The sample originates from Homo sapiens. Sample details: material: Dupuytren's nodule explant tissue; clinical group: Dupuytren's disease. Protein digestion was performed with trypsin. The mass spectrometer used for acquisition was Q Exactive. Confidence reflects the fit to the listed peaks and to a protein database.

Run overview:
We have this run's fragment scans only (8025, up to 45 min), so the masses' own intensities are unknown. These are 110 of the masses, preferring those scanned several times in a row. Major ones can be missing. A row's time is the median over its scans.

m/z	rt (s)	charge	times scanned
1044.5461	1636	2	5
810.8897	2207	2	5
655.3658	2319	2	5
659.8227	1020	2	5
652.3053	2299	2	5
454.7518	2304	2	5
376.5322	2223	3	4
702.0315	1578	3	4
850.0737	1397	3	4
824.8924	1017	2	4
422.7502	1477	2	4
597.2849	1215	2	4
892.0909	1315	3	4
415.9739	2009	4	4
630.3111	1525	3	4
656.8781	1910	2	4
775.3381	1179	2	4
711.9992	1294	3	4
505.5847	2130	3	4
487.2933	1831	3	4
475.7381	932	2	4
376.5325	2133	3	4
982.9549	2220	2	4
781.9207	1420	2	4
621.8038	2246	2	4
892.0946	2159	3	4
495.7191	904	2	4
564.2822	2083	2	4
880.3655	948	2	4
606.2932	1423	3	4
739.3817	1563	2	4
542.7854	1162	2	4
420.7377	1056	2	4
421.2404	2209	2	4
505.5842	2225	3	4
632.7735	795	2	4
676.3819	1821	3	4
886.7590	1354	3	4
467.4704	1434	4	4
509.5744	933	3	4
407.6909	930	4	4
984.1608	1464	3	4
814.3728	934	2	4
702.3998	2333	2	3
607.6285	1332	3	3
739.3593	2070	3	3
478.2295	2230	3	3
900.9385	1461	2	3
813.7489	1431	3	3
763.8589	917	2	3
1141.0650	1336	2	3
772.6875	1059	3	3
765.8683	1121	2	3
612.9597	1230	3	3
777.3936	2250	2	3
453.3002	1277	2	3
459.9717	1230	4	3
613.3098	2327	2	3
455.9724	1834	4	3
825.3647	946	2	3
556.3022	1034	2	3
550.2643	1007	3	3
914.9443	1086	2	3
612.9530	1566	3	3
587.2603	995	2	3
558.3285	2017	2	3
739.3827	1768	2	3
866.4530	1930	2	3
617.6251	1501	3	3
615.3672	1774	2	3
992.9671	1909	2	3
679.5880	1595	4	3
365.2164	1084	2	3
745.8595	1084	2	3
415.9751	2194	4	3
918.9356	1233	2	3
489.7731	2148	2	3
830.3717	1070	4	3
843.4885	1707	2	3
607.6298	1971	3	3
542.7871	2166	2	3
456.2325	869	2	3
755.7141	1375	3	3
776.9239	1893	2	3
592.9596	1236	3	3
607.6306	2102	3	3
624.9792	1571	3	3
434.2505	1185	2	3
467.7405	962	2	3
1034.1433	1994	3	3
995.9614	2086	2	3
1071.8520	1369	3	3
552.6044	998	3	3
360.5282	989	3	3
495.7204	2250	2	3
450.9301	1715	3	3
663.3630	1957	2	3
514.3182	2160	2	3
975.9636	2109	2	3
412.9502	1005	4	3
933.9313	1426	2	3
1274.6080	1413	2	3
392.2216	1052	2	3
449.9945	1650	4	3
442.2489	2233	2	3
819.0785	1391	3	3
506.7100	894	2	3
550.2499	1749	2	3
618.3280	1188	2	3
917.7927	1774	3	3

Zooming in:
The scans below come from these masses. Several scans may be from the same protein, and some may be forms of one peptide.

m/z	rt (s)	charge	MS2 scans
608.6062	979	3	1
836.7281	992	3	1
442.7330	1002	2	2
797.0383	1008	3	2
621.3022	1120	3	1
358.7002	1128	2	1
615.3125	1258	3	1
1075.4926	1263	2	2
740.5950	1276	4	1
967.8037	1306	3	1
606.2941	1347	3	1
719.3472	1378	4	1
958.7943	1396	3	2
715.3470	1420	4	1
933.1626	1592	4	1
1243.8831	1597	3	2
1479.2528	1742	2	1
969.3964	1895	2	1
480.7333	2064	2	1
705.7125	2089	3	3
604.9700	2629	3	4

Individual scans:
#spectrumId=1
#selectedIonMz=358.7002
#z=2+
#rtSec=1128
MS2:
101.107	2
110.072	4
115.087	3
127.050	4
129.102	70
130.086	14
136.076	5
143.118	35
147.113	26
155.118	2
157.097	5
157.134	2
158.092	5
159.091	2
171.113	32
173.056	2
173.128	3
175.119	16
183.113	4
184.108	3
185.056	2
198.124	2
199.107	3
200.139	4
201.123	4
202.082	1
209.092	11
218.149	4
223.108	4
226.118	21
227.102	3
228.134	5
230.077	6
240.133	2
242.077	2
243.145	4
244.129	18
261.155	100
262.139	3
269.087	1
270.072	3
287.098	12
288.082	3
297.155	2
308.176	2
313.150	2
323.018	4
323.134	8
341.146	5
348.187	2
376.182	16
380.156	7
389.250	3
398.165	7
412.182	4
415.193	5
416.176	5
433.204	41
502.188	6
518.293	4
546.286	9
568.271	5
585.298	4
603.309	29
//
Explained peaks:
ion	m/z
y1 +K	147.113
y2 +N	261.155
y3 +N(deam)	376.182
y4 +G	433.204
y5 +L	546.286
y6 +G	603.309
b2 +LG	171.113
y1-H2O	129.102
y1-NH3	130.086
y2-H2O	243.145
y2-NH3	244.129
y4-H2O	415.193
y4-NH3	416.176
a2	143.118
GN(deam) internal	173.056
N(deam)N-CO internal	202.082
GLG internal	228.134
N(deam)N internal	230.077
GN(deam)N internal	287.098
imm. K	101.107
Assignment: LGLGN(deam)NK, fairly confident, 90%; LGLGNN(deam)K, doubtful, 10%

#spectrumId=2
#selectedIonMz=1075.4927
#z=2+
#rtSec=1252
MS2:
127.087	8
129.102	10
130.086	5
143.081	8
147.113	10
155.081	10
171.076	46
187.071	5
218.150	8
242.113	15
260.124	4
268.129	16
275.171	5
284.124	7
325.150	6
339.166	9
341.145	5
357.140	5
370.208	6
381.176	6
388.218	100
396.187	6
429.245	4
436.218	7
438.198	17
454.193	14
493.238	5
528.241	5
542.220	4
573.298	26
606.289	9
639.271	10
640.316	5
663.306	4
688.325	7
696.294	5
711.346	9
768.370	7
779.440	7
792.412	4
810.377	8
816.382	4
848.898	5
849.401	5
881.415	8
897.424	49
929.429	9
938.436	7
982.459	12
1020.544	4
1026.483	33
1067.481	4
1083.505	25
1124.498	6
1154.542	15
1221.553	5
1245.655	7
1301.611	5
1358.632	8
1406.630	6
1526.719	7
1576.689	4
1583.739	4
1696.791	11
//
Explained peaks:
ion	m/z
y1 +K	147.113
y2 +A	218.150
y3 +G	275.171
y4 +P(ox)	388.218
y6 +GQ	573.298
y7 +D	688.325
y9 +GA	816.382
y10 +P(ox)	929.429
y11 +P	1026.483
y12 +G	1083.505
y13 +A	1154.542
y14 +F	1301.611
y15 +G	1358.632
y17 +PA	1526.719
y18 +G	1583.739
y19 +P(ox)	1696.791
y19++	848.898
y20++ +P	897.424
y22++ +P(ox)G	982.459
b2 +GE	187.071
b4 +P(ox)G	357.140
b5 +P	454.193
b12	1067.481
b13 +G	1124.498
b14 +P	1221.553
y1-H2O	129.102
y1-NH3	130.086
y4-H2O	370.208
GP-CO internal	127.087
P(ox)G-CO internal	143.081
GP internal	155.081
P(ox)G internal	171.076
QP(ox) internal	242.113
P(ox)GP internal	268.129
GPP(ox)G internal	325.150
P(ox)GPA internal	339.166
P(ox)GPP(ox) internal	381.176
P(ox)GPAG internal	396.187
PP(ox)GPA internal	436.218
P(ox)GPP(ox)G internal	438.198
PP(ox)GPAG internal	493.238
P(ox)GADGQ internal	542.220
y19++ 13C	849.401
Assignment: GEP(ox)GPP(ox)GPAGFAGPP(ox)GADGQP(ox)GAK, leaning, 70%

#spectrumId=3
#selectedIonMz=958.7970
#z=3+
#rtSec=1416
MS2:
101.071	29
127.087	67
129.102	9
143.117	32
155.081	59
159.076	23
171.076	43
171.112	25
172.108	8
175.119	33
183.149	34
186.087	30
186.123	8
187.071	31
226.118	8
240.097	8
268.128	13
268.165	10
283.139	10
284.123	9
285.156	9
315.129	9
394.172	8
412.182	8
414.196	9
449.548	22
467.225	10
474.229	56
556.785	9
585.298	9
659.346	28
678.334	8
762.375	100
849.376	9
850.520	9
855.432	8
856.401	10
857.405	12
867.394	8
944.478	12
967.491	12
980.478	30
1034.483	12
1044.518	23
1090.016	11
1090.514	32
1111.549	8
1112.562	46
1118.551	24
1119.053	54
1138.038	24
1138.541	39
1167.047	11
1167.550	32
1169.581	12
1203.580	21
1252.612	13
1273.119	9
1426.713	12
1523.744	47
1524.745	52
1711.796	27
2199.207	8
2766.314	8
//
Explained peaks:
ion	m/z
y1 +R	175.119
y4 +P(ox)GE	474.229
y6 +GK	659.346
y9 +GEV	944.478
y11 +PA	1112.562
y11++	556.785
y12 +G	1169.581
y12++	585.298
y16	1523.744
y16++	762.375
y23++	1118.551
y25++ +P(ox)G	1203.580
b2 +GE	187.071
b3 +Q	315.129
b9	849.376
y24-NH3++	1138.541
a2	159.076
GPA internal	226.118
GPP(ox) internal	268.128
QGP internal	283.139
EQGP internal	412.182
PSGPAG internal	467.225
imm. Q	101.071
y23++ 13C	1119.053
y16 13C	1524.745
Assignment: GEQGPP(ox)GPP(ox)GFQGLP(ox)GPSGPAGEVGKP(ox)GER, doubtful, 30%; GEQGPP(ox)GPP(ox)GFQGLPGP(ox)SGPAGEVGKP(ox)GER, doubtful, 5%

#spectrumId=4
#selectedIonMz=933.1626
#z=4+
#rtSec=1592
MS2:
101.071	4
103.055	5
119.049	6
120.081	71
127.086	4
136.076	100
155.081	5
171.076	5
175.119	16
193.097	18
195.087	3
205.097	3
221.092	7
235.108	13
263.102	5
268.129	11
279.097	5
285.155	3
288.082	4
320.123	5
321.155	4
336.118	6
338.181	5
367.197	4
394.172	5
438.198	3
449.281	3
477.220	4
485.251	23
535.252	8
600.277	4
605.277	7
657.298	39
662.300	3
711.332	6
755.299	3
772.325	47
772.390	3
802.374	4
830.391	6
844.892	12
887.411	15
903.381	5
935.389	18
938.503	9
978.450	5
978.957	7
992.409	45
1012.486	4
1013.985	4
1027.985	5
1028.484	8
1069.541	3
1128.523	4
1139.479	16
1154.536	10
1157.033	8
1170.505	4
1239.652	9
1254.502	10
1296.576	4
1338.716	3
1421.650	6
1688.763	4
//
Explained peaks:
ion	m/z
y1 +R	175.119
y2 +Y	338.181
y3 +F	485.251
y4 +D	600.277
y5 +G	657.298
y6 +D	772.325
y7 +Y	935.389
y8 +G	992.409
y9 +F	1139.479
y10 +D	1254.502
b2 +GP	155.081
b5 +QGH	477.220
b6 +Q	605.277
b7 +G	662.300
b9 +PA	830.391
b10 +G	887.411
b13 +PP(ox)G	1154.536
b16 +PP(ox)G	1421.650
b16++	711.332
b19 +PP(ox)G	1688.763
b19++	844.892
b22++ +PP(ox)G	978.450
b23++ +V	1027.985
b26++ +SGG	1128.523
b27++ +G	1157.033
y2-NH3	321.155
y6-NH3	755.299
a2	127.086
P(ox)G internal	171.076
GY-CO internal	193.097
GH internal	195.087
FG internal	205.097
GY internal	221.092
DF-CO internal	235.108
DF internal	263.102
GPP(ox) internal	268.129
YD internal	279.097
DGD internal	288.082
DFG internal	320.123
GYD internal	336.118
PP(ox)GV internal	367.197
P(ox)GPP(ox)G internal	438.198
PP(ox)GPP(ox)G internal	535.252
imm. Q	101.071
imm. F	120.081
imm. Y	136.076
b22++ 13C	978.957
b23++ 13C	1028.484
Assignment: GPQGHQGPAGPP(ox)GPP(ox)GPP(ox)GPP(ox)GVSGGGYDFGYDGDFYR, leaning, 70%

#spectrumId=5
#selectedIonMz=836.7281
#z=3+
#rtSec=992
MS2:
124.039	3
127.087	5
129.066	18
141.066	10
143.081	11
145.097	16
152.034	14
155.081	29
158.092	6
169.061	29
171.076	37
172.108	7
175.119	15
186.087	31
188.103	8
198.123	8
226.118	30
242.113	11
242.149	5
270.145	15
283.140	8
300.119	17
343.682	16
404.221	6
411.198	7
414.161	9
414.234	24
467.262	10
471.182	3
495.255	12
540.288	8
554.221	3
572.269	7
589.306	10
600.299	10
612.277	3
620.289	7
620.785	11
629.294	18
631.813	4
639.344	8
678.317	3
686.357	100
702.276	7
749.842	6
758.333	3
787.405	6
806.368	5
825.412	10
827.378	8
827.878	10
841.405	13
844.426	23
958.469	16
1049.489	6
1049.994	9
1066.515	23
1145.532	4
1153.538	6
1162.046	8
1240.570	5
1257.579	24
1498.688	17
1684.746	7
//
Explained peaks: none made
Assignment: no peptide assigned

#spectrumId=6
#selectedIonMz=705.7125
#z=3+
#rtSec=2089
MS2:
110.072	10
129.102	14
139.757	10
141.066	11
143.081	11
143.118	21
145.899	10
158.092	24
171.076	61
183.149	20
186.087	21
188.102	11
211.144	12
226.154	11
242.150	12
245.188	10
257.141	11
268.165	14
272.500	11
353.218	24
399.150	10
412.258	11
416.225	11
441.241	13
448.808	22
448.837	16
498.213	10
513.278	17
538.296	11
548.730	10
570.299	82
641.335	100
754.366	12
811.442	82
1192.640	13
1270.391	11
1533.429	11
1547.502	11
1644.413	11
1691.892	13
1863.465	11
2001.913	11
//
Explained peaks:
ion	m/z
y4	416.225
y5 +P	513.278
y5++	257.141
y6 +G	570.299
y7 +A	641.335
y9 +GI	811.442
y1-NH3	158.092
a2	143.118
P(ox)G-CO internal	143.081
P(ox)G internal	171.076
PL-CO internal	183.149
PL internal	211.144
GIA internal	242.150
GPL internal	268.165
Assignment: GLP(ox)GVAGAVGEP(ox)GPLGIAGPP(ox)GAR, doubtful, 30%; GLPGVAGAVGEP(ox)GP(ox)LGIAGPP(ox)GAR, doubtful, 5%

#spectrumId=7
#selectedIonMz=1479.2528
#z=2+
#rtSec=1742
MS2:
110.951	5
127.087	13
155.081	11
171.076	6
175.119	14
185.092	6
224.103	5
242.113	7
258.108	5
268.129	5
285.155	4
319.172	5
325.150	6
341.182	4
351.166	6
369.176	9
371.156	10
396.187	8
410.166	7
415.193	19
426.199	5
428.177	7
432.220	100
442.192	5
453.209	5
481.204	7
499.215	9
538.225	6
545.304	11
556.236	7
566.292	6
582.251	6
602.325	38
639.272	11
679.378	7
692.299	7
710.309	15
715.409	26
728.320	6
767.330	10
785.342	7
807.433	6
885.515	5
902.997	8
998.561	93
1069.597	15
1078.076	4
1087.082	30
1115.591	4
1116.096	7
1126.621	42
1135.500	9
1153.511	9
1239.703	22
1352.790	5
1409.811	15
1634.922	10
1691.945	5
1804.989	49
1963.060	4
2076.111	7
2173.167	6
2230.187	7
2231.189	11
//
Explained peaks:
ion	m/z
y1 +R	175.119
y3 +GS	319.172
y4 +P(ox)	432.220
y5 +L	545.304
y6 +G	602.325
y7 +L	715.409
y9 +GI	885.515
y10 +P(ox)	998.561
y11 +A	1069.597
y12 +G	1126.621
y13 +L	1239.703
y14 +L	1352.790
y15 +G	1409.811
y17 +PQ	1634.922
y18 +G	1691.945
y19 +P(ox)	1804.989
y19++	902.997
y21 +GT	1963.060
y22 +P(ox)	2076.111
y23 +P	2173.167
y23++	1087.082
y24 +G	2230.187
y24++	1115.591
b2 +GP	155.081
b3 +S	242.113
b5 +GE	428.177
b6 +A	499.215
b7 +G	556.236
b9 +TA	728.320
b10 +G	785.342
b14	1153.511
y4-NH3	415.193
y23-H2O++	1078.076
b3-H2O	224.103
b5-H2O	410.166
b6-H2O	481.204
b7-H2O	538.225
b8-H2O	639.272
b9-H2O	710.309
b10-H2O	767.330
b14-H2O	1135.500
a2	127.087
P(ox)G internal	171.076
PS internal	185.092
GEA internal	258.108
GPP(ox) internal	268.129
GPP(ox)G internal	325.150
GLP(ox)G internal	341.182
PP(ox)GT internal	369.176
PSGE internal	371.156
P(ox)GPQ internal	396.187
PSGEA internal	442.192
P(ox)GPQG internal	453.209
P(ox)GPQGL internal	566.292
y24++ 13C	1116.096
y24 13C	2231.189
Assignment: GPSGEAGTAGPP(ox)GTP(ox)GPQGLLGAP(ox)GILGLP(ox)GSR, fairly confident, 85%

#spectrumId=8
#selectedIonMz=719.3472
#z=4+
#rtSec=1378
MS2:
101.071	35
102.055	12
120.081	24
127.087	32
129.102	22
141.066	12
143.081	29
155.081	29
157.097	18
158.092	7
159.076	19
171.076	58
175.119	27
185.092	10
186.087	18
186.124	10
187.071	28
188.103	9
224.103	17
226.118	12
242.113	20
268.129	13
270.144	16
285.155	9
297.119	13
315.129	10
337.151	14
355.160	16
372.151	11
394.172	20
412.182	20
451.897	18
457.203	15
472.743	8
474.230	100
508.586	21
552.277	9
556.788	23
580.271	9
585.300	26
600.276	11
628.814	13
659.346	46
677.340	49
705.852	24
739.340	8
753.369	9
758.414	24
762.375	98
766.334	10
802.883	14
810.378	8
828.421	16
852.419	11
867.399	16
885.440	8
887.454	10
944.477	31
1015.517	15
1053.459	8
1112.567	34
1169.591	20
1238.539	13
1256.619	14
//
Explained peaks:
ion	m/z
y1 +R	175.119
y4 +P(ox)GE	474.230
y6 +GK	659.346
y7 +V	758.414
y8 +E	887.454
y9 +G	944.477
y9++	472.743
y10 +A	1015.517
y11 +P	1112.567
y11++	556.788
y12 +G	1169.591
y12++	585.300
y13 +S	1256.619
y13++	628.814
y14++ +P	677.340
y14+++	451.897
y15++ +G	705.852
y16++ +P(ox)	762.375
y16+++	508.586
b2 +GE	187.071
b3 +Q	315.129
b4 +G	372.151
b11	1053.459
b13 +QG	1238.539
y1-NH3	158.092
y4-NH3	457.203
y16-H2O++	753.369
b3-H2O	297.119
a2	159.076
GP-CO internal	127.087
VG-CO internal	129.102
P(ox)G-CO internal	143.081
GP internal	155.081
VG internal	157.097
P(ox)G internal	171.076
PS internal	185.092
QG internal	186.087
GK internal	186.124
GPS-H2O internal	224.103
GPA internal	226.118
GPS internal	242.113
GPP(ox) internal	268.129
P(ox)GPS internal	355.160
EQGP internal	412.182
PP(ox)GFQG internal	600.276
imm. Q	101.071
imm. E	102.055
imm. F	120.081
Assignment: GEQGPP(ox)GPP(ox)GFQGLP(ox)GPSGPAGEVGKP(ox)GER, tentative, 60%

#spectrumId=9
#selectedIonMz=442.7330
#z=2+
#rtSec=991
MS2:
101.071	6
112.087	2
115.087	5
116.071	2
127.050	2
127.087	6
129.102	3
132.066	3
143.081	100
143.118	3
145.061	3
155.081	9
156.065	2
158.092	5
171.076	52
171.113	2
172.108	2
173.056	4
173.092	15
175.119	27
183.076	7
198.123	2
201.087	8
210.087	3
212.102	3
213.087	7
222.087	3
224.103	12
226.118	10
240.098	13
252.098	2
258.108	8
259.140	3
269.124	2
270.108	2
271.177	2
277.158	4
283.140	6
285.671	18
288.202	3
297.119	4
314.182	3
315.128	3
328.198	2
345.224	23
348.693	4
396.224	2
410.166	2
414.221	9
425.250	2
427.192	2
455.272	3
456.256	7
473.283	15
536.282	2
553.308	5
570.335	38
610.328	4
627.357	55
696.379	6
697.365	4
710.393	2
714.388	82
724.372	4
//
Explained peaks:
ion	m/z
y1 +R	175.119
y2 +I	288.202
y3 +G	345.224
y4 +Q	473.283
y5 +P	570.335
y5++	285.671
y6 +G	627.357
y6++	314.182
y7 +S	714.388
y8++ +P(ox)	414.221
b2 +GP(ox)	171.076
b3 +S	258.108
b4 +G	315.128
y1-NH3	158.092
y2-NH3	271.177
y3-NH3	328.198
y4-H2O	455.272
y4-NH3	456.256
y5-NH3	553.308
y5-NH3++	277.158
y6-NH3	610.328
y7-H2O	696.379
y7-NH3	697.365
y7-H2O++	348.693
b3-H2O	240.098
b4-H2O	297.119
a2	143.081
SG-H2O internal	127.050
GP-CO internal	127.087
GI-CO internal	143.118
SG internal	145.061
GP internal	155.081
GI internal	171.113
P(ox)S-CO internal	173.092
P(ox)S-H2O internal	183.076
PQ-CO internal	198.123
P(ox)S internal	201.087
PQ internal	226.118
GPQ internal	283.140
PQGI internal	396.224
imm. Q	101.071
imm. R-NH3	112.087
Assignment: GP(ox)SGPQGIR, fairly confident, 90%

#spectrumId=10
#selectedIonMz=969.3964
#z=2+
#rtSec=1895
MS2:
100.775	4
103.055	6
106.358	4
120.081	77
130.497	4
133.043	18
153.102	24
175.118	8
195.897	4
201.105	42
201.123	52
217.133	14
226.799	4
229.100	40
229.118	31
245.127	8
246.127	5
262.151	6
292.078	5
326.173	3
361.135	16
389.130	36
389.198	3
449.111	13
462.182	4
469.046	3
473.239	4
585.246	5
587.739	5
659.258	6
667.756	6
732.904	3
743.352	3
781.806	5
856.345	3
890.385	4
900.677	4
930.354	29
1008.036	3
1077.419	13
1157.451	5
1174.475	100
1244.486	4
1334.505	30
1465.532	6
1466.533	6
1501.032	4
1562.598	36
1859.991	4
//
Explained peaks:
ion	m/z
y1 +R	175.118
y2 +S	262.151
y4 +C(cam)Y	585.246
y7 +GC(cam)Q	930.354
y8 +F	1077.419
y9 +P	1174.475
y9++	587.739
y10 +C(cam)	1334.505
y10++	667.756
y12 +PM	1562.598
y12++	781.806
b2 +DL	229.118
b4 +FP	473.239
y2-NH3	245.127
y9-NH3	1157.451
a2	201.123
PM-CO internal	201.105
PM internal	229.100
MC(cam) internal	292.078
PMC(cam) internal	389.130
C(cam)PFG internal	462.182
imm. F	120.081
imm. C(cam)	133.043
Assignment: DLFPMC(cam)PFGC(cam)QC(cam)YSR, confident, 99%

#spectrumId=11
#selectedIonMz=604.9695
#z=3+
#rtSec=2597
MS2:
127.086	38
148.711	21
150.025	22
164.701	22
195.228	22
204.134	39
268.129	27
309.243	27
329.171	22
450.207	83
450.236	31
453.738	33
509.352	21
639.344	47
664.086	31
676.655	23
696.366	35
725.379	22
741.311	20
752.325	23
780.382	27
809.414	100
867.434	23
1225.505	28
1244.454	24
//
Explained peaks:
ion	m/z
y2 +GK	204.134
y7	639.344
y8 +G	696.366
y9 +P(ox)	809.414
y10++ +P	453.738
y18++	780.382
GPP(ox) internal	268.129
Assignment: VGPP(ox)GPSGNAGPP(ox)GPP(ox)GPAGK, doubtful, 30%

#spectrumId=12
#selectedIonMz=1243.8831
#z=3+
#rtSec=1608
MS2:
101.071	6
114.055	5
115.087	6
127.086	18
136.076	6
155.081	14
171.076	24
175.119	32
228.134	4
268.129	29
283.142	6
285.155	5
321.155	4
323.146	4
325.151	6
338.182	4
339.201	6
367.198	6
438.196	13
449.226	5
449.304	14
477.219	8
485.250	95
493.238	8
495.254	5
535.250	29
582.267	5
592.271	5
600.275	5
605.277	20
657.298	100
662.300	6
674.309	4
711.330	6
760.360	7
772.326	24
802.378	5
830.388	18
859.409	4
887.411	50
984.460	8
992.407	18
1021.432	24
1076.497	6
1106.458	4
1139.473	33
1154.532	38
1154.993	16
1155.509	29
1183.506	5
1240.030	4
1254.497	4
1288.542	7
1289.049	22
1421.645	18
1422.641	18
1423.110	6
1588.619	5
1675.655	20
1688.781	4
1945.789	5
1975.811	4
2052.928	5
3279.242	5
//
Explained peaks:
ion	m/z
y1 +R	175.119
y2 +Y	338.182
y3 +F	485.250
y4 +D	600.275
y5 +G	657.298
y6 +D	772.326
y8 +GY	992.407
y9 +F	1139.473
y10 +D	1254.497
y14	1588.619
y15 +S	1675.655
y19++	1021.432
y21++ +P(ox)G	1106.458
y22++ +P	1154.993
y23++ +G	1183.506
y24++ +P(ox)	1240.030
y25++ +P	1288.542
b2 +GP	155.081
b3 +Q	283.142
b5 +GH	477.219
b6 +Q	605.277
b7 +G	662.300
b9 +PA	830.388
b10 +G	887.411
b11 +P	984.460
b13 +P(ox)G	1154.532
b16 +PP(ox)G	1421.645
b16++	711.330
b19 +PP(ox)G	1688.781
y2-NH3	321.155
y4-H2O	582.267
b15-NH3++	674.309
a2	127.086
a5	449.226
a10	859.409
P(ox)G internal	171.076
GPP(ox) internal	268.129
QGH internal	323.146
GPP(ox)G internal	325.151
PP(ox)GV internal	367.198
P(ox)GPP(ox)G internal	438.196
PAGPP(ox)G internal	493.238
PP(ox)GPP(ox)G internal	535.250
imm. Q	101.071
imm. Y	136.076
b16 13C	1422.641
Assignment: GPQGHQGPAGPP(ox)GPP(ox)GPP(ox)GPP(ox)GVSGGGYDFGYDGDFYR, leaning, 70%

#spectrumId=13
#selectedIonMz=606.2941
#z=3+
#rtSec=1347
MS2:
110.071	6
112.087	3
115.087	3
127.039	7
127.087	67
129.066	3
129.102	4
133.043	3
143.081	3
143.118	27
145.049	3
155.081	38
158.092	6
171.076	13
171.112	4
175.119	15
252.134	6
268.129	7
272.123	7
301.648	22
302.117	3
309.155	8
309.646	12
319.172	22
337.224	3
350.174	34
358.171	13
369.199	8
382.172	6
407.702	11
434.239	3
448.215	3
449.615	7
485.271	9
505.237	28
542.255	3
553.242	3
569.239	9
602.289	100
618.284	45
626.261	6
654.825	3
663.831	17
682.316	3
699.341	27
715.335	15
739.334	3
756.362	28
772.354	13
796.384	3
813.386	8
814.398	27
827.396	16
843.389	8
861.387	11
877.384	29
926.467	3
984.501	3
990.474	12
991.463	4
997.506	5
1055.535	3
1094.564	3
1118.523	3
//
Explained peaks:
ion	m/z
y1 +R	175.119
y3 +SG	319.172
y4 +E	448.215
y5 +G	505.237
y6 +P	602.289
y6++	301.648
y7 +P	699.341
y7++	350.174
y8 +G	756.362
y9 +A	827.396
y11 +GL	997.506
y12 +P	1094.564
b2 +GP	155.081
b3 +P(ox)	268.129
b6 +GPM(ox)	569.239
b7 +G	626.261
b10 +PPG	877.384
b11 +L	990.474
b13 +AG	1118.523
y1-NH3	158.092
y7-NH3	682.316
y8-NH3	739.334
b10-CH4SO	813.386
b11-CH4SO	926.467
a2	127.087
AG internal	129.066
P(ox)G-CO internal	143.081
GL-CO internal	143.118
P(ox)G internal	171.076
GL internal	171.112
GPP internal	252.134
GPM(ox) internal	302.117
GPPG internal	309.155
PM(ox)GPPG internal	553.242
imm. R-NH3	112.087
Assignment: GPP(ox)GPM(ox)GPPGLAGPPGESGR, doubtful, 25%; GPP(ox)GP(ox)MGPPGLAGPPGESGR, doubtful, 20%; GPPGP(ox)M(ox)GPPGLAGPPGESGR, doubtful, 15%

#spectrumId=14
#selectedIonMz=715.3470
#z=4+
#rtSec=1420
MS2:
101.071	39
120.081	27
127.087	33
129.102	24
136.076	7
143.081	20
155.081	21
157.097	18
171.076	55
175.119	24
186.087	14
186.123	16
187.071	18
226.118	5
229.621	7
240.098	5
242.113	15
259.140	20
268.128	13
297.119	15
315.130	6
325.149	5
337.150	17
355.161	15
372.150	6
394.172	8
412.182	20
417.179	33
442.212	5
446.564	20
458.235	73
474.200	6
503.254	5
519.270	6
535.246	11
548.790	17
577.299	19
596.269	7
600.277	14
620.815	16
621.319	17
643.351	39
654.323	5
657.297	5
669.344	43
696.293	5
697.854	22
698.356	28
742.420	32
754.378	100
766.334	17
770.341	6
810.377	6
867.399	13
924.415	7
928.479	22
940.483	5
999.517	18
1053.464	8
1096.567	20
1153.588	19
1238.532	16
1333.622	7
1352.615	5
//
Explained peaks:
ion	m/z
y1 +R	175.119
y4 +PGE	458.235
y4++	229.621
y6 +GK	643.351
y7 +V	742.420
y9 +GE	928.479
y10 +A	999.517
y11 +P	1096.567
y11++	548.790
y12 +G	1153.588
y12++	577.299
y13++ +S	620.815
y14++ +P	669.344
y14+++	446.564
y15++ +G	697.854
y16++ +P(ox)	754.378
y16+++	503.254
b2 +GE	187.071
b3 +Q	315.130
b4 +G	372.150
b11	1053.464
b13 +QG	1238.532
b3-H2O	297.119
b14-H2O	1333.622
GP-CO internal	127.087
VG-CO internal	129.102
P(ox)G-CO internal	143.081
GP internal	155.081
VG internal	157.097
P(ox)G internal	171.076
QG internal	186.087
GK internal	186.123
GPA internal	226.118
GPS internal	242.113
GPP(ox) internal	268.128
GPP(ox)G internal	325.149
P(ox)GPS internal	355.161
EQGP internal	412.182
PP(ox)GPP(ox)G internal	535.246
PP(ox)GFQG internal	600.277
imm. Q	101.071
imm. F	120.081
y13++ 13C	621.319
y15++ 13C	698.356
Assignment: GEQGPP(ox)GPP(ox)GFQGLP(ox)GPSGPAGEVGKPGER, tentative, 60%

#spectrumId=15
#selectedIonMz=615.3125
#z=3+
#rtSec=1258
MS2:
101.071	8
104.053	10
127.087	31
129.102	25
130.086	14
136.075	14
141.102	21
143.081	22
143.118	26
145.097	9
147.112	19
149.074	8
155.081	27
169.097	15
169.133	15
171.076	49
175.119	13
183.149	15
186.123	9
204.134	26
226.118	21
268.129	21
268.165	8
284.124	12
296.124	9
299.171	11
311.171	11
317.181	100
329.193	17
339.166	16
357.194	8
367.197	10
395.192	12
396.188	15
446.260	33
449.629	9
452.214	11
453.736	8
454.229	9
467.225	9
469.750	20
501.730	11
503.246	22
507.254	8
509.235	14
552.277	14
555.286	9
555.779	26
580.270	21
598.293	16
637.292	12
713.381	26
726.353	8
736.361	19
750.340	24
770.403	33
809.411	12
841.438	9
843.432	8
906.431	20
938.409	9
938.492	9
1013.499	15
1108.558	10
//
Explained peaks:
ion	m/z
y1 +K	147.112
y2 +G	204.134
y3 +P(ox)	317.181
y5 +GE	503.246
y7 +PL	713.381
y7++	357.194
y8 +G	770.403
y9 +A	841.438
y10 +P	938.492
y10++	469.750
y12 +P(ox)G	1108.558
b4	367.197
b9	736.361
b11 +P(ox)G	906.431
y1-NH3	130.086
y2-H2O	186.123
y3-H2O	299.171
a2	129.102
GPA internal	226.118
GPP(ox) internal	268.129
GPL internal	268.165
P(ox)GP(ox) internal	284.124
AP(ox)GP internal	339.166
P(ox)GPAG internal	396.188
PP(ox)GP(ox)A internal	452.214
PP(ox)GP(ox)AG internal	509.235
Assignment: VGPP(ox)GP(ox)AGAP(ox)GPAGPLGEP(ox)GK, tentative, 45%; VGP(ox)P(ox)GPAGAP(ox)GPAGPLGEP(ox)GK, doubtful, 20%

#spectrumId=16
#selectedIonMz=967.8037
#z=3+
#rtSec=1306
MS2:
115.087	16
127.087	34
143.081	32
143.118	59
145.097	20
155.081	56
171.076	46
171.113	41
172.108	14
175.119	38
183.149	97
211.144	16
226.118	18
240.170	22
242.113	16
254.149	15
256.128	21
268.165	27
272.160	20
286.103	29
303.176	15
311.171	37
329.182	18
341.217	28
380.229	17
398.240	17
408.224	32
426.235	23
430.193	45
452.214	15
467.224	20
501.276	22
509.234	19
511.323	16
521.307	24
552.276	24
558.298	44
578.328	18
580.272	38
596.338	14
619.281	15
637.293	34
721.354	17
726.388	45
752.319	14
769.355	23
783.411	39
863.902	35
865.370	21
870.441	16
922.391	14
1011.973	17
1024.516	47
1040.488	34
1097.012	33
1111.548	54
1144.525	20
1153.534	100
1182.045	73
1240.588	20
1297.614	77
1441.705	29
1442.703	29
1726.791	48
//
Explained peaks: none made
Assignment: not identified

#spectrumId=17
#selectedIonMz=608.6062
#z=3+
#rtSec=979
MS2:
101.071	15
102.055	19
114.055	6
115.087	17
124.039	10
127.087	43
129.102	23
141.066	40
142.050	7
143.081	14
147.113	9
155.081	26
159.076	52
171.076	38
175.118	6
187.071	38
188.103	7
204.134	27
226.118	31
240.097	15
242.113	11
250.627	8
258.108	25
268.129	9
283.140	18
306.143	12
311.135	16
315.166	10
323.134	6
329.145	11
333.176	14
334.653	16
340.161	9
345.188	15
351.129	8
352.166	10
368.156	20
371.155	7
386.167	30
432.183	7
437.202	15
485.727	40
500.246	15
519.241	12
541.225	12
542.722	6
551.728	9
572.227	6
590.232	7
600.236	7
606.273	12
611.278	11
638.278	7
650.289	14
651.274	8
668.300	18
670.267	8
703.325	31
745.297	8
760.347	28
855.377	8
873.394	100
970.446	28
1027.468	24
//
Explained peaks:
ion	m/z
y1 +K	147.113
y2 +G	204.134
y3 +E	333.176
y5 +GE	519.241
y6 +S	606.273
y7 +P	703.325
y7++	352.166
y8 +G	760.347
y9 +P(ox)	873.394
y9++	437.202
y10 +P	970.446
y10++	485.727
y11 +G	1027.468
b2 +GE	187.071
b7	572.227
y1-H2O	129.102
y3-H2O	315.166
y9-H2O	855.377
b8-H2O	651.274
a2	159.076
GP-CO internal	127.087
P(ox)G-CO internal	143.081
GP internal	155.081
P(ox)G internal	171.076
PQ internal	226.118
P(ox)GS-H2O internal	240.097
GPS internal	242.113
P(ox)GS internal	258.108
GPP(ox) internal	268.129
GPQ internal	283.140
P(ox)GSA internal	329.145
GPQG internal	340.161
PSGE internal	371.155
P(ox)GSAG internal	386.167
P(ox)GPSGE internal	541.225
imm. Q	101.071
imm. E	102.055
Assignment: GEP(ox)GSAGPQGPP(ox)GPSGEEGK, leaning, 65%

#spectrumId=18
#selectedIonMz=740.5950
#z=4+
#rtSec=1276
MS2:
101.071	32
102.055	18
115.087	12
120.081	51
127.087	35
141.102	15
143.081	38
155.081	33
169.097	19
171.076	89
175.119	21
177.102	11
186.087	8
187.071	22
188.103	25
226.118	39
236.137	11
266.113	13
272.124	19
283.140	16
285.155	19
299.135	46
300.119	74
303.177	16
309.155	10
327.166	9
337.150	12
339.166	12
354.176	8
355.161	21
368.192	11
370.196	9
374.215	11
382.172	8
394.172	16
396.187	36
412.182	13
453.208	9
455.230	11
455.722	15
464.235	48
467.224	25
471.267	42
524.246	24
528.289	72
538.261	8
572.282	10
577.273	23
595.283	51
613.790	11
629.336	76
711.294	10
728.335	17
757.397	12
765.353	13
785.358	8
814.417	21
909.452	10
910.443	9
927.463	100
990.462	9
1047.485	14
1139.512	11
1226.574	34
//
Explained peaks:
ion	m/z
y1 +R	175.119
y3 +GA	303.177
y4 +A	374.215
y5 +P	471.267
y5++	236.137
y6 +G	528.289
y7 +T	629.336
y8 +Q	757.397
y9 +G	814.417
y10 +P(ox)	927.463
y10++	464.235
y13 +P(ox)GE	1226.574
y13++	613.790
b2 +GP	155.081
b5 +P(ox)GA	396.187
b6 +A	467.224
b7 +G	524.246
b8 +A	595.283
b10 +P(ox)G	765.353
b12 +PQ	990.462
b13 +G	1047.485
y8-H2O++	370.196
y10-H2O	909.452
y10-NH3	910.443
y10-H2O++	455.230
y10-NH3++	455.722
b8-H2O	577.273
a2	127.087
a5	368.192
AA-CO internal	115.087
PA-CO internal	141.102
AA internal	143.081
PA internal	169.097
P(ox)G internal	171.076
QG internal	186.087
GE internal	187.071
PQ internal	226.118
GPQ internal	283.140
P(ox)GQ internal	299.135
GEP(ox) internal	300.119
TGPA internal	327.166
PP(ox)GA internal	339.166
QGPA internal	354.176
PAGE internal	355.161
P(ox)GPQG internal	453.208
imm. Q	101.071
imm. E	102.055
imm. F	120.081
Assignment: GPP(ox)GAAGAP(ox)GPQGFQGPAGEP(ox)GEP(ox)GQTGPAGAR, leaning, 70%

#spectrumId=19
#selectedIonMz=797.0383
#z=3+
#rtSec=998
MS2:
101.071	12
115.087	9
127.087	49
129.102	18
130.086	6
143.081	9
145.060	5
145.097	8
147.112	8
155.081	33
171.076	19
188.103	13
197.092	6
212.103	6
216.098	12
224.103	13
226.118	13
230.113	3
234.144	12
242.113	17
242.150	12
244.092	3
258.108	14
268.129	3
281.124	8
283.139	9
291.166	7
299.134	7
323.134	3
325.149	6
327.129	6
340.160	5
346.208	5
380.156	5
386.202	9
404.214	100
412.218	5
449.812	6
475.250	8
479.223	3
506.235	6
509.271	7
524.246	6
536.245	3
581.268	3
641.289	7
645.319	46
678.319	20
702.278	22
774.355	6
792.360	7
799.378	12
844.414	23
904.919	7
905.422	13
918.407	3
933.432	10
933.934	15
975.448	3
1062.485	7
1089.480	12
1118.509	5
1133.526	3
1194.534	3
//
Explained peaks:
ion	m/z
y1 +K	147.112
y2 +S	234.144
y3 +G	291.166
y4 +P(ox)	404.214
y5 +A	475.250
y7 +P(ox)G	645.319
y8 +E	774.355
y10 +SG	918.407
y12 +GN	1089.480
y17++	799.378
y20++ +PGG	904.919
y21++ +G	933.432
b2 +GP	155.081
b3 +S	242.113
b4 +G	299.134
b6 +PQ	524.246
b7 +G	581.268
b8 +P	678.319
b10 +GG	792.360
y1-H2O	129.102
y1-NH3	130.086
y4-H2O	386.202
b3-H2O	224.103
b4-H2O	281.124
b6-H2O	506.235
a2	127.087
GP(ox)-CO internal	143.081
SG internal	145.060
GP(ox) internal	171.076
GPG internal	212.103
PQ internal	226.118
P(ox)GS internal	258.108
P(ox)GP internal	268.129
GPQ internal	283.139
PGGP(ox) internal	325.149
GPQG internal	340.160
P(ox)P(ox)GPK internal	509.271
imm. Q	101.071
y20++ 13C	905.422
y21++ 13C	933.934
Assignment: GPSGPQGPGGP(ox)P(ox)GPKGNSGEP(ox)GAP(ox)GSK, doubtful, 35%; GPSGPQGPGGPP(ox)GP(ox)KGNSGEP(ox)GAP(ox)GSK, doubtful, 30%

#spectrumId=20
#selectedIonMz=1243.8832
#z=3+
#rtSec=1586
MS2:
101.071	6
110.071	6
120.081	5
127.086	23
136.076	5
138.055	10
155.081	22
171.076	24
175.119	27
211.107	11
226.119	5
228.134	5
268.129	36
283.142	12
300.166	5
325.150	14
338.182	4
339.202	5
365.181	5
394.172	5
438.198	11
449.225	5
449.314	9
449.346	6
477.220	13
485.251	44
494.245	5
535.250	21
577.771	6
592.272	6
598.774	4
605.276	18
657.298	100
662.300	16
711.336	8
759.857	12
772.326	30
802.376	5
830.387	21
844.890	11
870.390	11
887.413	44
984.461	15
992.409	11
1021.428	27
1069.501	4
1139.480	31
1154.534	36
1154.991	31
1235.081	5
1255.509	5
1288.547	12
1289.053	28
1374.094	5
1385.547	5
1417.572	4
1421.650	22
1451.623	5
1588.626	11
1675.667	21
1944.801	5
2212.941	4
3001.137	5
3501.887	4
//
Explained peaks:
ion	m/z
y1 +R	175.119
y2 +Y	338.182
y3 +F	485.251
y5 +GD	657.298
y6 +D	772.326
y8 +GY	992.409
y9 +F	1139.480
y11 +YD	1417.572
y14 +GGG	1588.626
y15 +S	1675.667
y18 +P(ox)GV	1944.801
y19++ +P	1021.428
y22++ +PP(ox)G	1154.991
y25++ +PP(ox)G	1288.547
b2 +GP	155.081
b3 +Q	283.142
b5 +GH	477.220
b6 +Q	605.276
b7 +G	662.300
b9 +PA	830.387
b10 +G	887.413
b11 +P	984.461
b13 +P(ox)G	1154.534
b13++	577.771
b16 +PP(ox)G	1421.650
b16++	711.336
b17++ +P	759.857
b19++ +P(ox)G	844.890
b10-NH3	870.390
a2	127.086
a5	449.225
P(ox)G internal	171.076
PP(ox) internal	211.107
PQ internal	226.119
GPP(ox) internal	268.129
GPP(ox)G internal	325.150
PP(ox)GP internal	365.181
P(ox)GPP(ox)G internal	438.198
PP(ox)GPP(ox)G internal	535.250
imm. Q	101.071
imm. H	110.071
imm. F	120.081
imm. Y	136.076
y25++ 13C	1289.053
Assignment: GPQGHQGPAGPP(ox)GPP(ox)GPP(ox)GPP(ox)GVSGGGYDFGYDGDFYR, leaning, 70%

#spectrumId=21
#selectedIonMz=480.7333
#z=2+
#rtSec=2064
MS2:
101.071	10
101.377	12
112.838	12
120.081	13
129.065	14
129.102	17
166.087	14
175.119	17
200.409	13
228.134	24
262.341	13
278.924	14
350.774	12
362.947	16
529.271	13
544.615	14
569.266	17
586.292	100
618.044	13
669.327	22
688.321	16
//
Explained peaks:
ion	m/z
y1 +R	175.119
y5	529.271
y6 +G	586.292
b2 +AG	129.065
b3 +V	228.134
y6-NH3	569.266
y7-CH4SO	669.327
a2	101.071
Assignment: AGVM(ox)GPP(ox)GSR, leaning, 70%

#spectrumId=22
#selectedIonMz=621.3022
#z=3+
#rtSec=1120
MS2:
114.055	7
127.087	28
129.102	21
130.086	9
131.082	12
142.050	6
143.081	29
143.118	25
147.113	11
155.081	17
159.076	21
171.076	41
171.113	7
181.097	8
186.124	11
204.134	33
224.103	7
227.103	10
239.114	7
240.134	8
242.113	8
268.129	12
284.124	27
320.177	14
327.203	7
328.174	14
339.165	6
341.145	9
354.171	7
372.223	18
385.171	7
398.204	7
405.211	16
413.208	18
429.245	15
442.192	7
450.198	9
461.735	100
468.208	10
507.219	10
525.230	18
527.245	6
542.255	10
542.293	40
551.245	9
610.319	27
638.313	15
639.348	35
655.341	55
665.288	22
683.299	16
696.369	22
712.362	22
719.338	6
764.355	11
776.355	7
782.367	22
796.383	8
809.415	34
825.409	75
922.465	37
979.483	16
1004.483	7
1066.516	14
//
Explained peaks:
ion	m/z
y1 +K	147.113
y2 +G	204.134
y4 +PA	372.223
y5 +G	429.245
y6 +P(ox)	542.293
y7 +P(ox)	655.341
y7++	328.174
y8 +G	712.362
y9 +P(ox)	825.409
y9++	413.208
y10 +P	922.465
y10++	461.735
y11 +G	979.483
y12 +S	1066.516
b2 +TG	159.076
b4 +P(ox)P(ox)	385.171
b5 +G	442.192
b8 +PSG	683.299
b9 +I	796.383
y1-H2O	129.102
y1-NH3	130.086
y2-H2O	186.124
y7-NH3	638.313
b8-H2O	665.288
a2	131.082
GP-CO internal	127.087
GP(ox)-CO internal	143.081
GI-CO internal	143.118
GP internal	155.081
GP(ox) internal	171.076
GI internal	171.113
GPS-H2O internal	224.103
P(ox)P(ox) internal	227.103
GPS internal	242.113
P(ox)GP internal	268.129
GP(ox)P(ox) internal	284.124
P(ox)GPA internal	339.165
GP(ox)P(ox)G internal	341.145
P(ox)P(ox)GPS internal	468.208
P(ox)P(ox)GPSG internal	525.230
PP(ox)GP(ox)P(ox)G internal	551.245
Assignment: TGP(ox)P(ox)GPSGISGPP(ox)GP(ox)P(ox)GPAGK, tentative, 55%; TGP(ox)P(ox)GPSGISGP(ox)P(ox)GPP(ox)GPAGK, doubtful, 10%

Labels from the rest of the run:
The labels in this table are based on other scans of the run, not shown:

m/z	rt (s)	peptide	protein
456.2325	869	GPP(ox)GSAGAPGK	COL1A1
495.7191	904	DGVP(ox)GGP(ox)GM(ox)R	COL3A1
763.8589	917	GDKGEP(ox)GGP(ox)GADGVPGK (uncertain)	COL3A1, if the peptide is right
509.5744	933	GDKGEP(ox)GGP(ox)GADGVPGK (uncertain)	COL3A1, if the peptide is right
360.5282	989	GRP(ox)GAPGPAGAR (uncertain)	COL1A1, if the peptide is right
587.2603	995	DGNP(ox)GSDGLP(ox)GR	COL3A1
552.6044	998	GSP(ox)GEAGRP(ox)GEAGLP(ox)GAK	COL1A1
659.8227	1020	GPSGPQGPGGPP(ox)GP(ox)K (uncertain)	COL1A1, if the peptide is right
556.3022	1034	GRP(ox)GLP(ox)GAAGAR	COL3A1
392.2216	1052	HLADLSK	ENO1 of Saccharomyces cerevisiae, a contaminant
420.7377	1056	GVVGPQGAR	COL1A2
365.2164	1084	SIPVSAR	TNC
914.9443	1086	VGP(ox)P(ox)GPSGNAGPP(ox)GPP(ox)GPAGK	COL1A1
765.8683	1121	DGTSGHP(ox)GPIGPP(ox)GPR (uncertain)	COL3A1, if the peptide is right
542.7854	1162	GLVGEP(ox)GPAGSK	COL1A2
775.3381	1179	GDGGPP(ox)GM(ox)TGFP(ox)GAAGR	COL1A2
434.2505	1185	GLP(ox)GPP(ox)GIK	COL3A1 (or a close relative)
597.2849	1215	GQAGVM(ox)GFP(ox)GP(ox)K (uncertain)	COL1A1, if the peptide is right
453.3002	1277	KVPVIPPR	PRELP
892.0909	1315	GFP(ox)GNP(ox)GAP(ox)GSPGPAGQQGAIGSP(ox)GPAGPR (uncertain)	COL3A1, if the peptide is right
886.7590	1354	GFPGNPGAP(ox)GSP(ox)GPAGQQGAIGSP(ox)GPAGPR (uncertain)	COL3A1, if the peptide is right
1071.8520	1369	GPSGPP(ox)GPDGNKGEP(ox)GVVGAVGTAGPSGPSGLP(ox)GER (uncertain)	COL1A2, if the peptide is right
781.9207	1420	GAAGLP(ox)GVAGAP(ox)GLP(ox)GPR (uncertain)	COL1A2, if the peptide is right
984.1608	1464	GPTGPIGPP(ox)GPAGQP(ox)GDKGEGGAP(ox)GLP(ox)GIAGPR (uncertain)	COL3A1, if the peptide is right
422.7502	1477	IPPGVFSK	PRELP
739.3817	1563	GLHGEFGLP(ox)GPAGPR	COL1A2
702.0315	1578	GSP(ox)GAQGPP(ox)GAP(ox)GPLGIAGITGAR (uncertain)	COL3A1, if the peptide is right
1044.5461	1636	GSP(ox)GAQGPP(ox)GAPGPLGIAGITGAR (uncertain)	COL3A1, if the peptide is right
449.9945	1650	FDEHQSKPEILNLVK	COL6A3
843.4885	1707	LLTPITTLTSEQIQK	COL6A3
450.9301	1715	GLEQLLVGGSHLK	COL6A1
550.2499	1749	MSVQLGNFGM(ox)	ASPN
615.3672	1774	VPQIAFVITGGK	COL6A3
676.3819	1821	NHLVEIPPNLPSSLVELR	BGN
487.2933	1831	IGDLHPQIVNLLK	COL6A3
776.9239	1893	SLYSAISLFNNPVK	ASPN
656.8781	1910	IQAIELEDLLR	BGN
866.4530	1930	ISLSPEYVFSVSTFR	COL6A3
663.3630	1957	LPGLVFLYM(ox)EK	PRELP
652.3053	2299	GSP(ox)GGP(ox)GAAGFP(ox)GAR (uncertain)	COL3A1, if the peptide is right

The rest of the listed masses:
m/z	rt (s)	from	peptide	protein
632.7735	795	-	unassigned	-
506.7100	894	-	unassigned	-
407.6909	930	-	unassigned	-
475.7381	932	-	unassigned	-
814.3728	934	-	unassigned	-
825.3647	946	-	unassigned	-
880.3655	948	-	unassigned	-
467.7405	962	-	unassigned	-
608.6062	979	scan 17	GEP(ox)GSAGPQGPP(ox)GPSGEEGK (uncertain)	COL1A2, if the peptide is right
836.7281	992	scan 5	unassigned	-
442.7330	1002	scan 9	GP(ox)SGPQGIR	COL1A2
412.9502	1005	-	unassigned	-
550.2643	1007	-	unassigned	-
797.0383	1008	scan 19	GPSGPQGPGGP(ox)P(ox)GPKGNSGEP(ox)GAP(ox)GSK (only a guess)	COL1A1, if the peptide is right
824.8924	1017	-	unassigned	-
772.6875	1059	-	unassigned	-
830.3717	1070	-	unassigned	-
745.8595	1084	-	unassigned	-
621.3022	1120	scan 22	TGP(ox)P(ox)GPSGISGPP(ox)GP(ox)P(ox)GPAGK (uncertain)	COL1A2, if the peptide is right
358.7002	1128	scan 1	LGLGN(deam)NK (site uncertain)	ASPN
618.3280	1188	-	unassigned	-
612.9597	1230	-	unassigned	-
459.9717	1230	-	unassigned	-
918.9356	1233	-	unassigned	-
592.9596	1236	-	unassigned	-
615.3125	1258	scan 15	VGPP(ox)GP(ox)AGAP(ox)GPAGPLGEP(ox)GK (only a guess)	COL5A2, if the peptide is right
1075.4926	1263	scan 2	GEP(ox)GPP(ox)GPAGFAGPP(ox)GADGQP(ox)GAK (uncertain)	COL1A1, if the peptide is right
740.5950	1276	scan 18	GPP(ox)GAAGAP(ox)GPQGFQGPAGEP(ox)GEP(ox)GQTGPAGAR (uncertain)	COL1A2, if the peptide is right
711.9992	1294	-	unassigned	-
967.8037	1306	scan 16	unassigned	-
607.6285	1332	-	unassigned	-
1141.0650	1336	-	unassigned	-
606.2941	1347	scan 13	GPP(ox)GPM(ox)GPPGLAGPPGESGR (only a guess)	COL1A1, if the peptide is right
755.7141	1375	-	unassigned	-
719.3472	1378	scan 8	GEQGPP(ox)GPP(ox)GFQGLP(ox)GPSGPAGEVGKP(ox)GER (uncertain)	COL1A2, if the peptide is right
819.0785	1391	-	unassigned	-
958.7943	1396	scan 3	GEQGPP(ox)GPP(ox)GFQGLP(ox)GPSGPAGEVGKP(ox)GER (only a guess)	COL1A2, if the peptide is right
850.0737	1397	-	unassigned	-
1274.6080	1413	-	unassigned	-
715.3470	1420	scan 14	GEQGPP(ox)GPP(ox)GFQGLP(ox)GPSGPAGEVGKPGER (uncertain)	COL1A2, if the peptide is right
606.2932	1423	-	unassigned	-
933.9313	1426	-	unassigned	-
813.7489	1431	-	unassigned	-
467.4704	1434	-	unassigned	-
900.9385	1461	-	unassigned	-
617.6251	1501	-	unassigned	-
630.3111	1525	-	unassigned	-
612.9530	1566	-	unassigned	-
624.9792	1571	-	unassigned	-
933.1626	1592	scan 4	GPQGHQGPAGPP(ox)GPP(ox)GPP(ox)GPP(ox)GVSGGGYDFGYDGDFYR (uncertain)	COL1A2, if the peptide is right
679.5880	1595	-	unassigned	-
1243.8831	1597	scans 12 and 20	GPQGHQGPAGPP(ox)GPP(ox)GPP(ox)GPP(ox)GVSGGGYDFGYDGDFYR (uncertain)	COL1A2, if the peptide is right
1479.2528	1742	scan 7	GPSGEAGTAGPP(ox)GTP(ox)GPQGLLGAP(ox)GILGLP(ox)GSR	COL1A2
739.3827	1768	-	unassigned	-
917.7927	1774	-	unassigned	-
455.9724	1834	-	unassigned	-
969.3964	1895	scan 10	DLFPMC(cam)PFGC(cam)QC(cam)YSR	ASPN
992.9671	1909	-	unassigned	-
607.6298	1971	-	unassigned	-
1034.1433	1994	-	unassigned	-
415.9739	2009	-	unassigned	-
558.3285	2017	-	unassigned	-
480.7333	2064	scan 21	AGVM(ox)GPP(ox)GSR (uncertain)	COL1A2, if the peptide is right
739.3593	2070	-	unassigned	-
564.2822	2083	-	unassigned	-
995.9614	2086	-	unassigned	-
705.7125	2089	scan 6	GLP(ox)GVAGAVGEP(ox)GPLGIAGPP(ox)GAR (only a guess)	COL1A2, if the peptide is right
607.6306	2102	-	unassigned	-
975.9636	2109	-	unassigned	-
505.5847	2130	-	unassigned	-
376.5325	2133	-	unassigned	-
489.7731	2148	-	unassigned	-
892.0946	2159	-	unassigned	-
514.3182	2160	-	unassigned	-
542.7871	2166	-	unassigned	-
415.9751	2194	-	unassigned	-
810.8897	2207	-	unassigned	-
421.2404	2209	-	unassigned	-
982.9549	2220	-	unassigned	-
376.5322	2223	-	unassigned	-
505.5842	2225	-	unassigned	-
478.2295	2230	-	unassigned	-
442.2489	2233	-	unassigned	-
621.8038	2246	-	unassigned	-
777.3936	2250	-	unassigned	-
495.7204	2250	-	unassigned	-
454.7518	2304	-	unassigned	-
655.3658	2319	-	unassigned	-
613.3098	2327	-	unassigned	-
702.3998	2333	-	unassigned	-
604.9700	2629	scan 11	VGPP(ox)GPSGNAGPP(ox)GPP(ox)GPAGK (only a guess)	COL1A1, if the peptide is right

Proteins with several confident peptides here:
- Scans 1 and 10: 2 peptides of Asporin (ASPN, Q9BXN1). These scans cover residues 70-84 and 270-276 of its 380 residues.
- Scans 7 and 9: 2 peptides of Collagen alpha-2(I) chain (COL1A2, P08123). These scans cover residues 847-879 and 997-1005 of its 1366 residues. Scans 3, 4, 6, 8, 12, 14, 17, 18, 20, 21 and 22 may belong here too.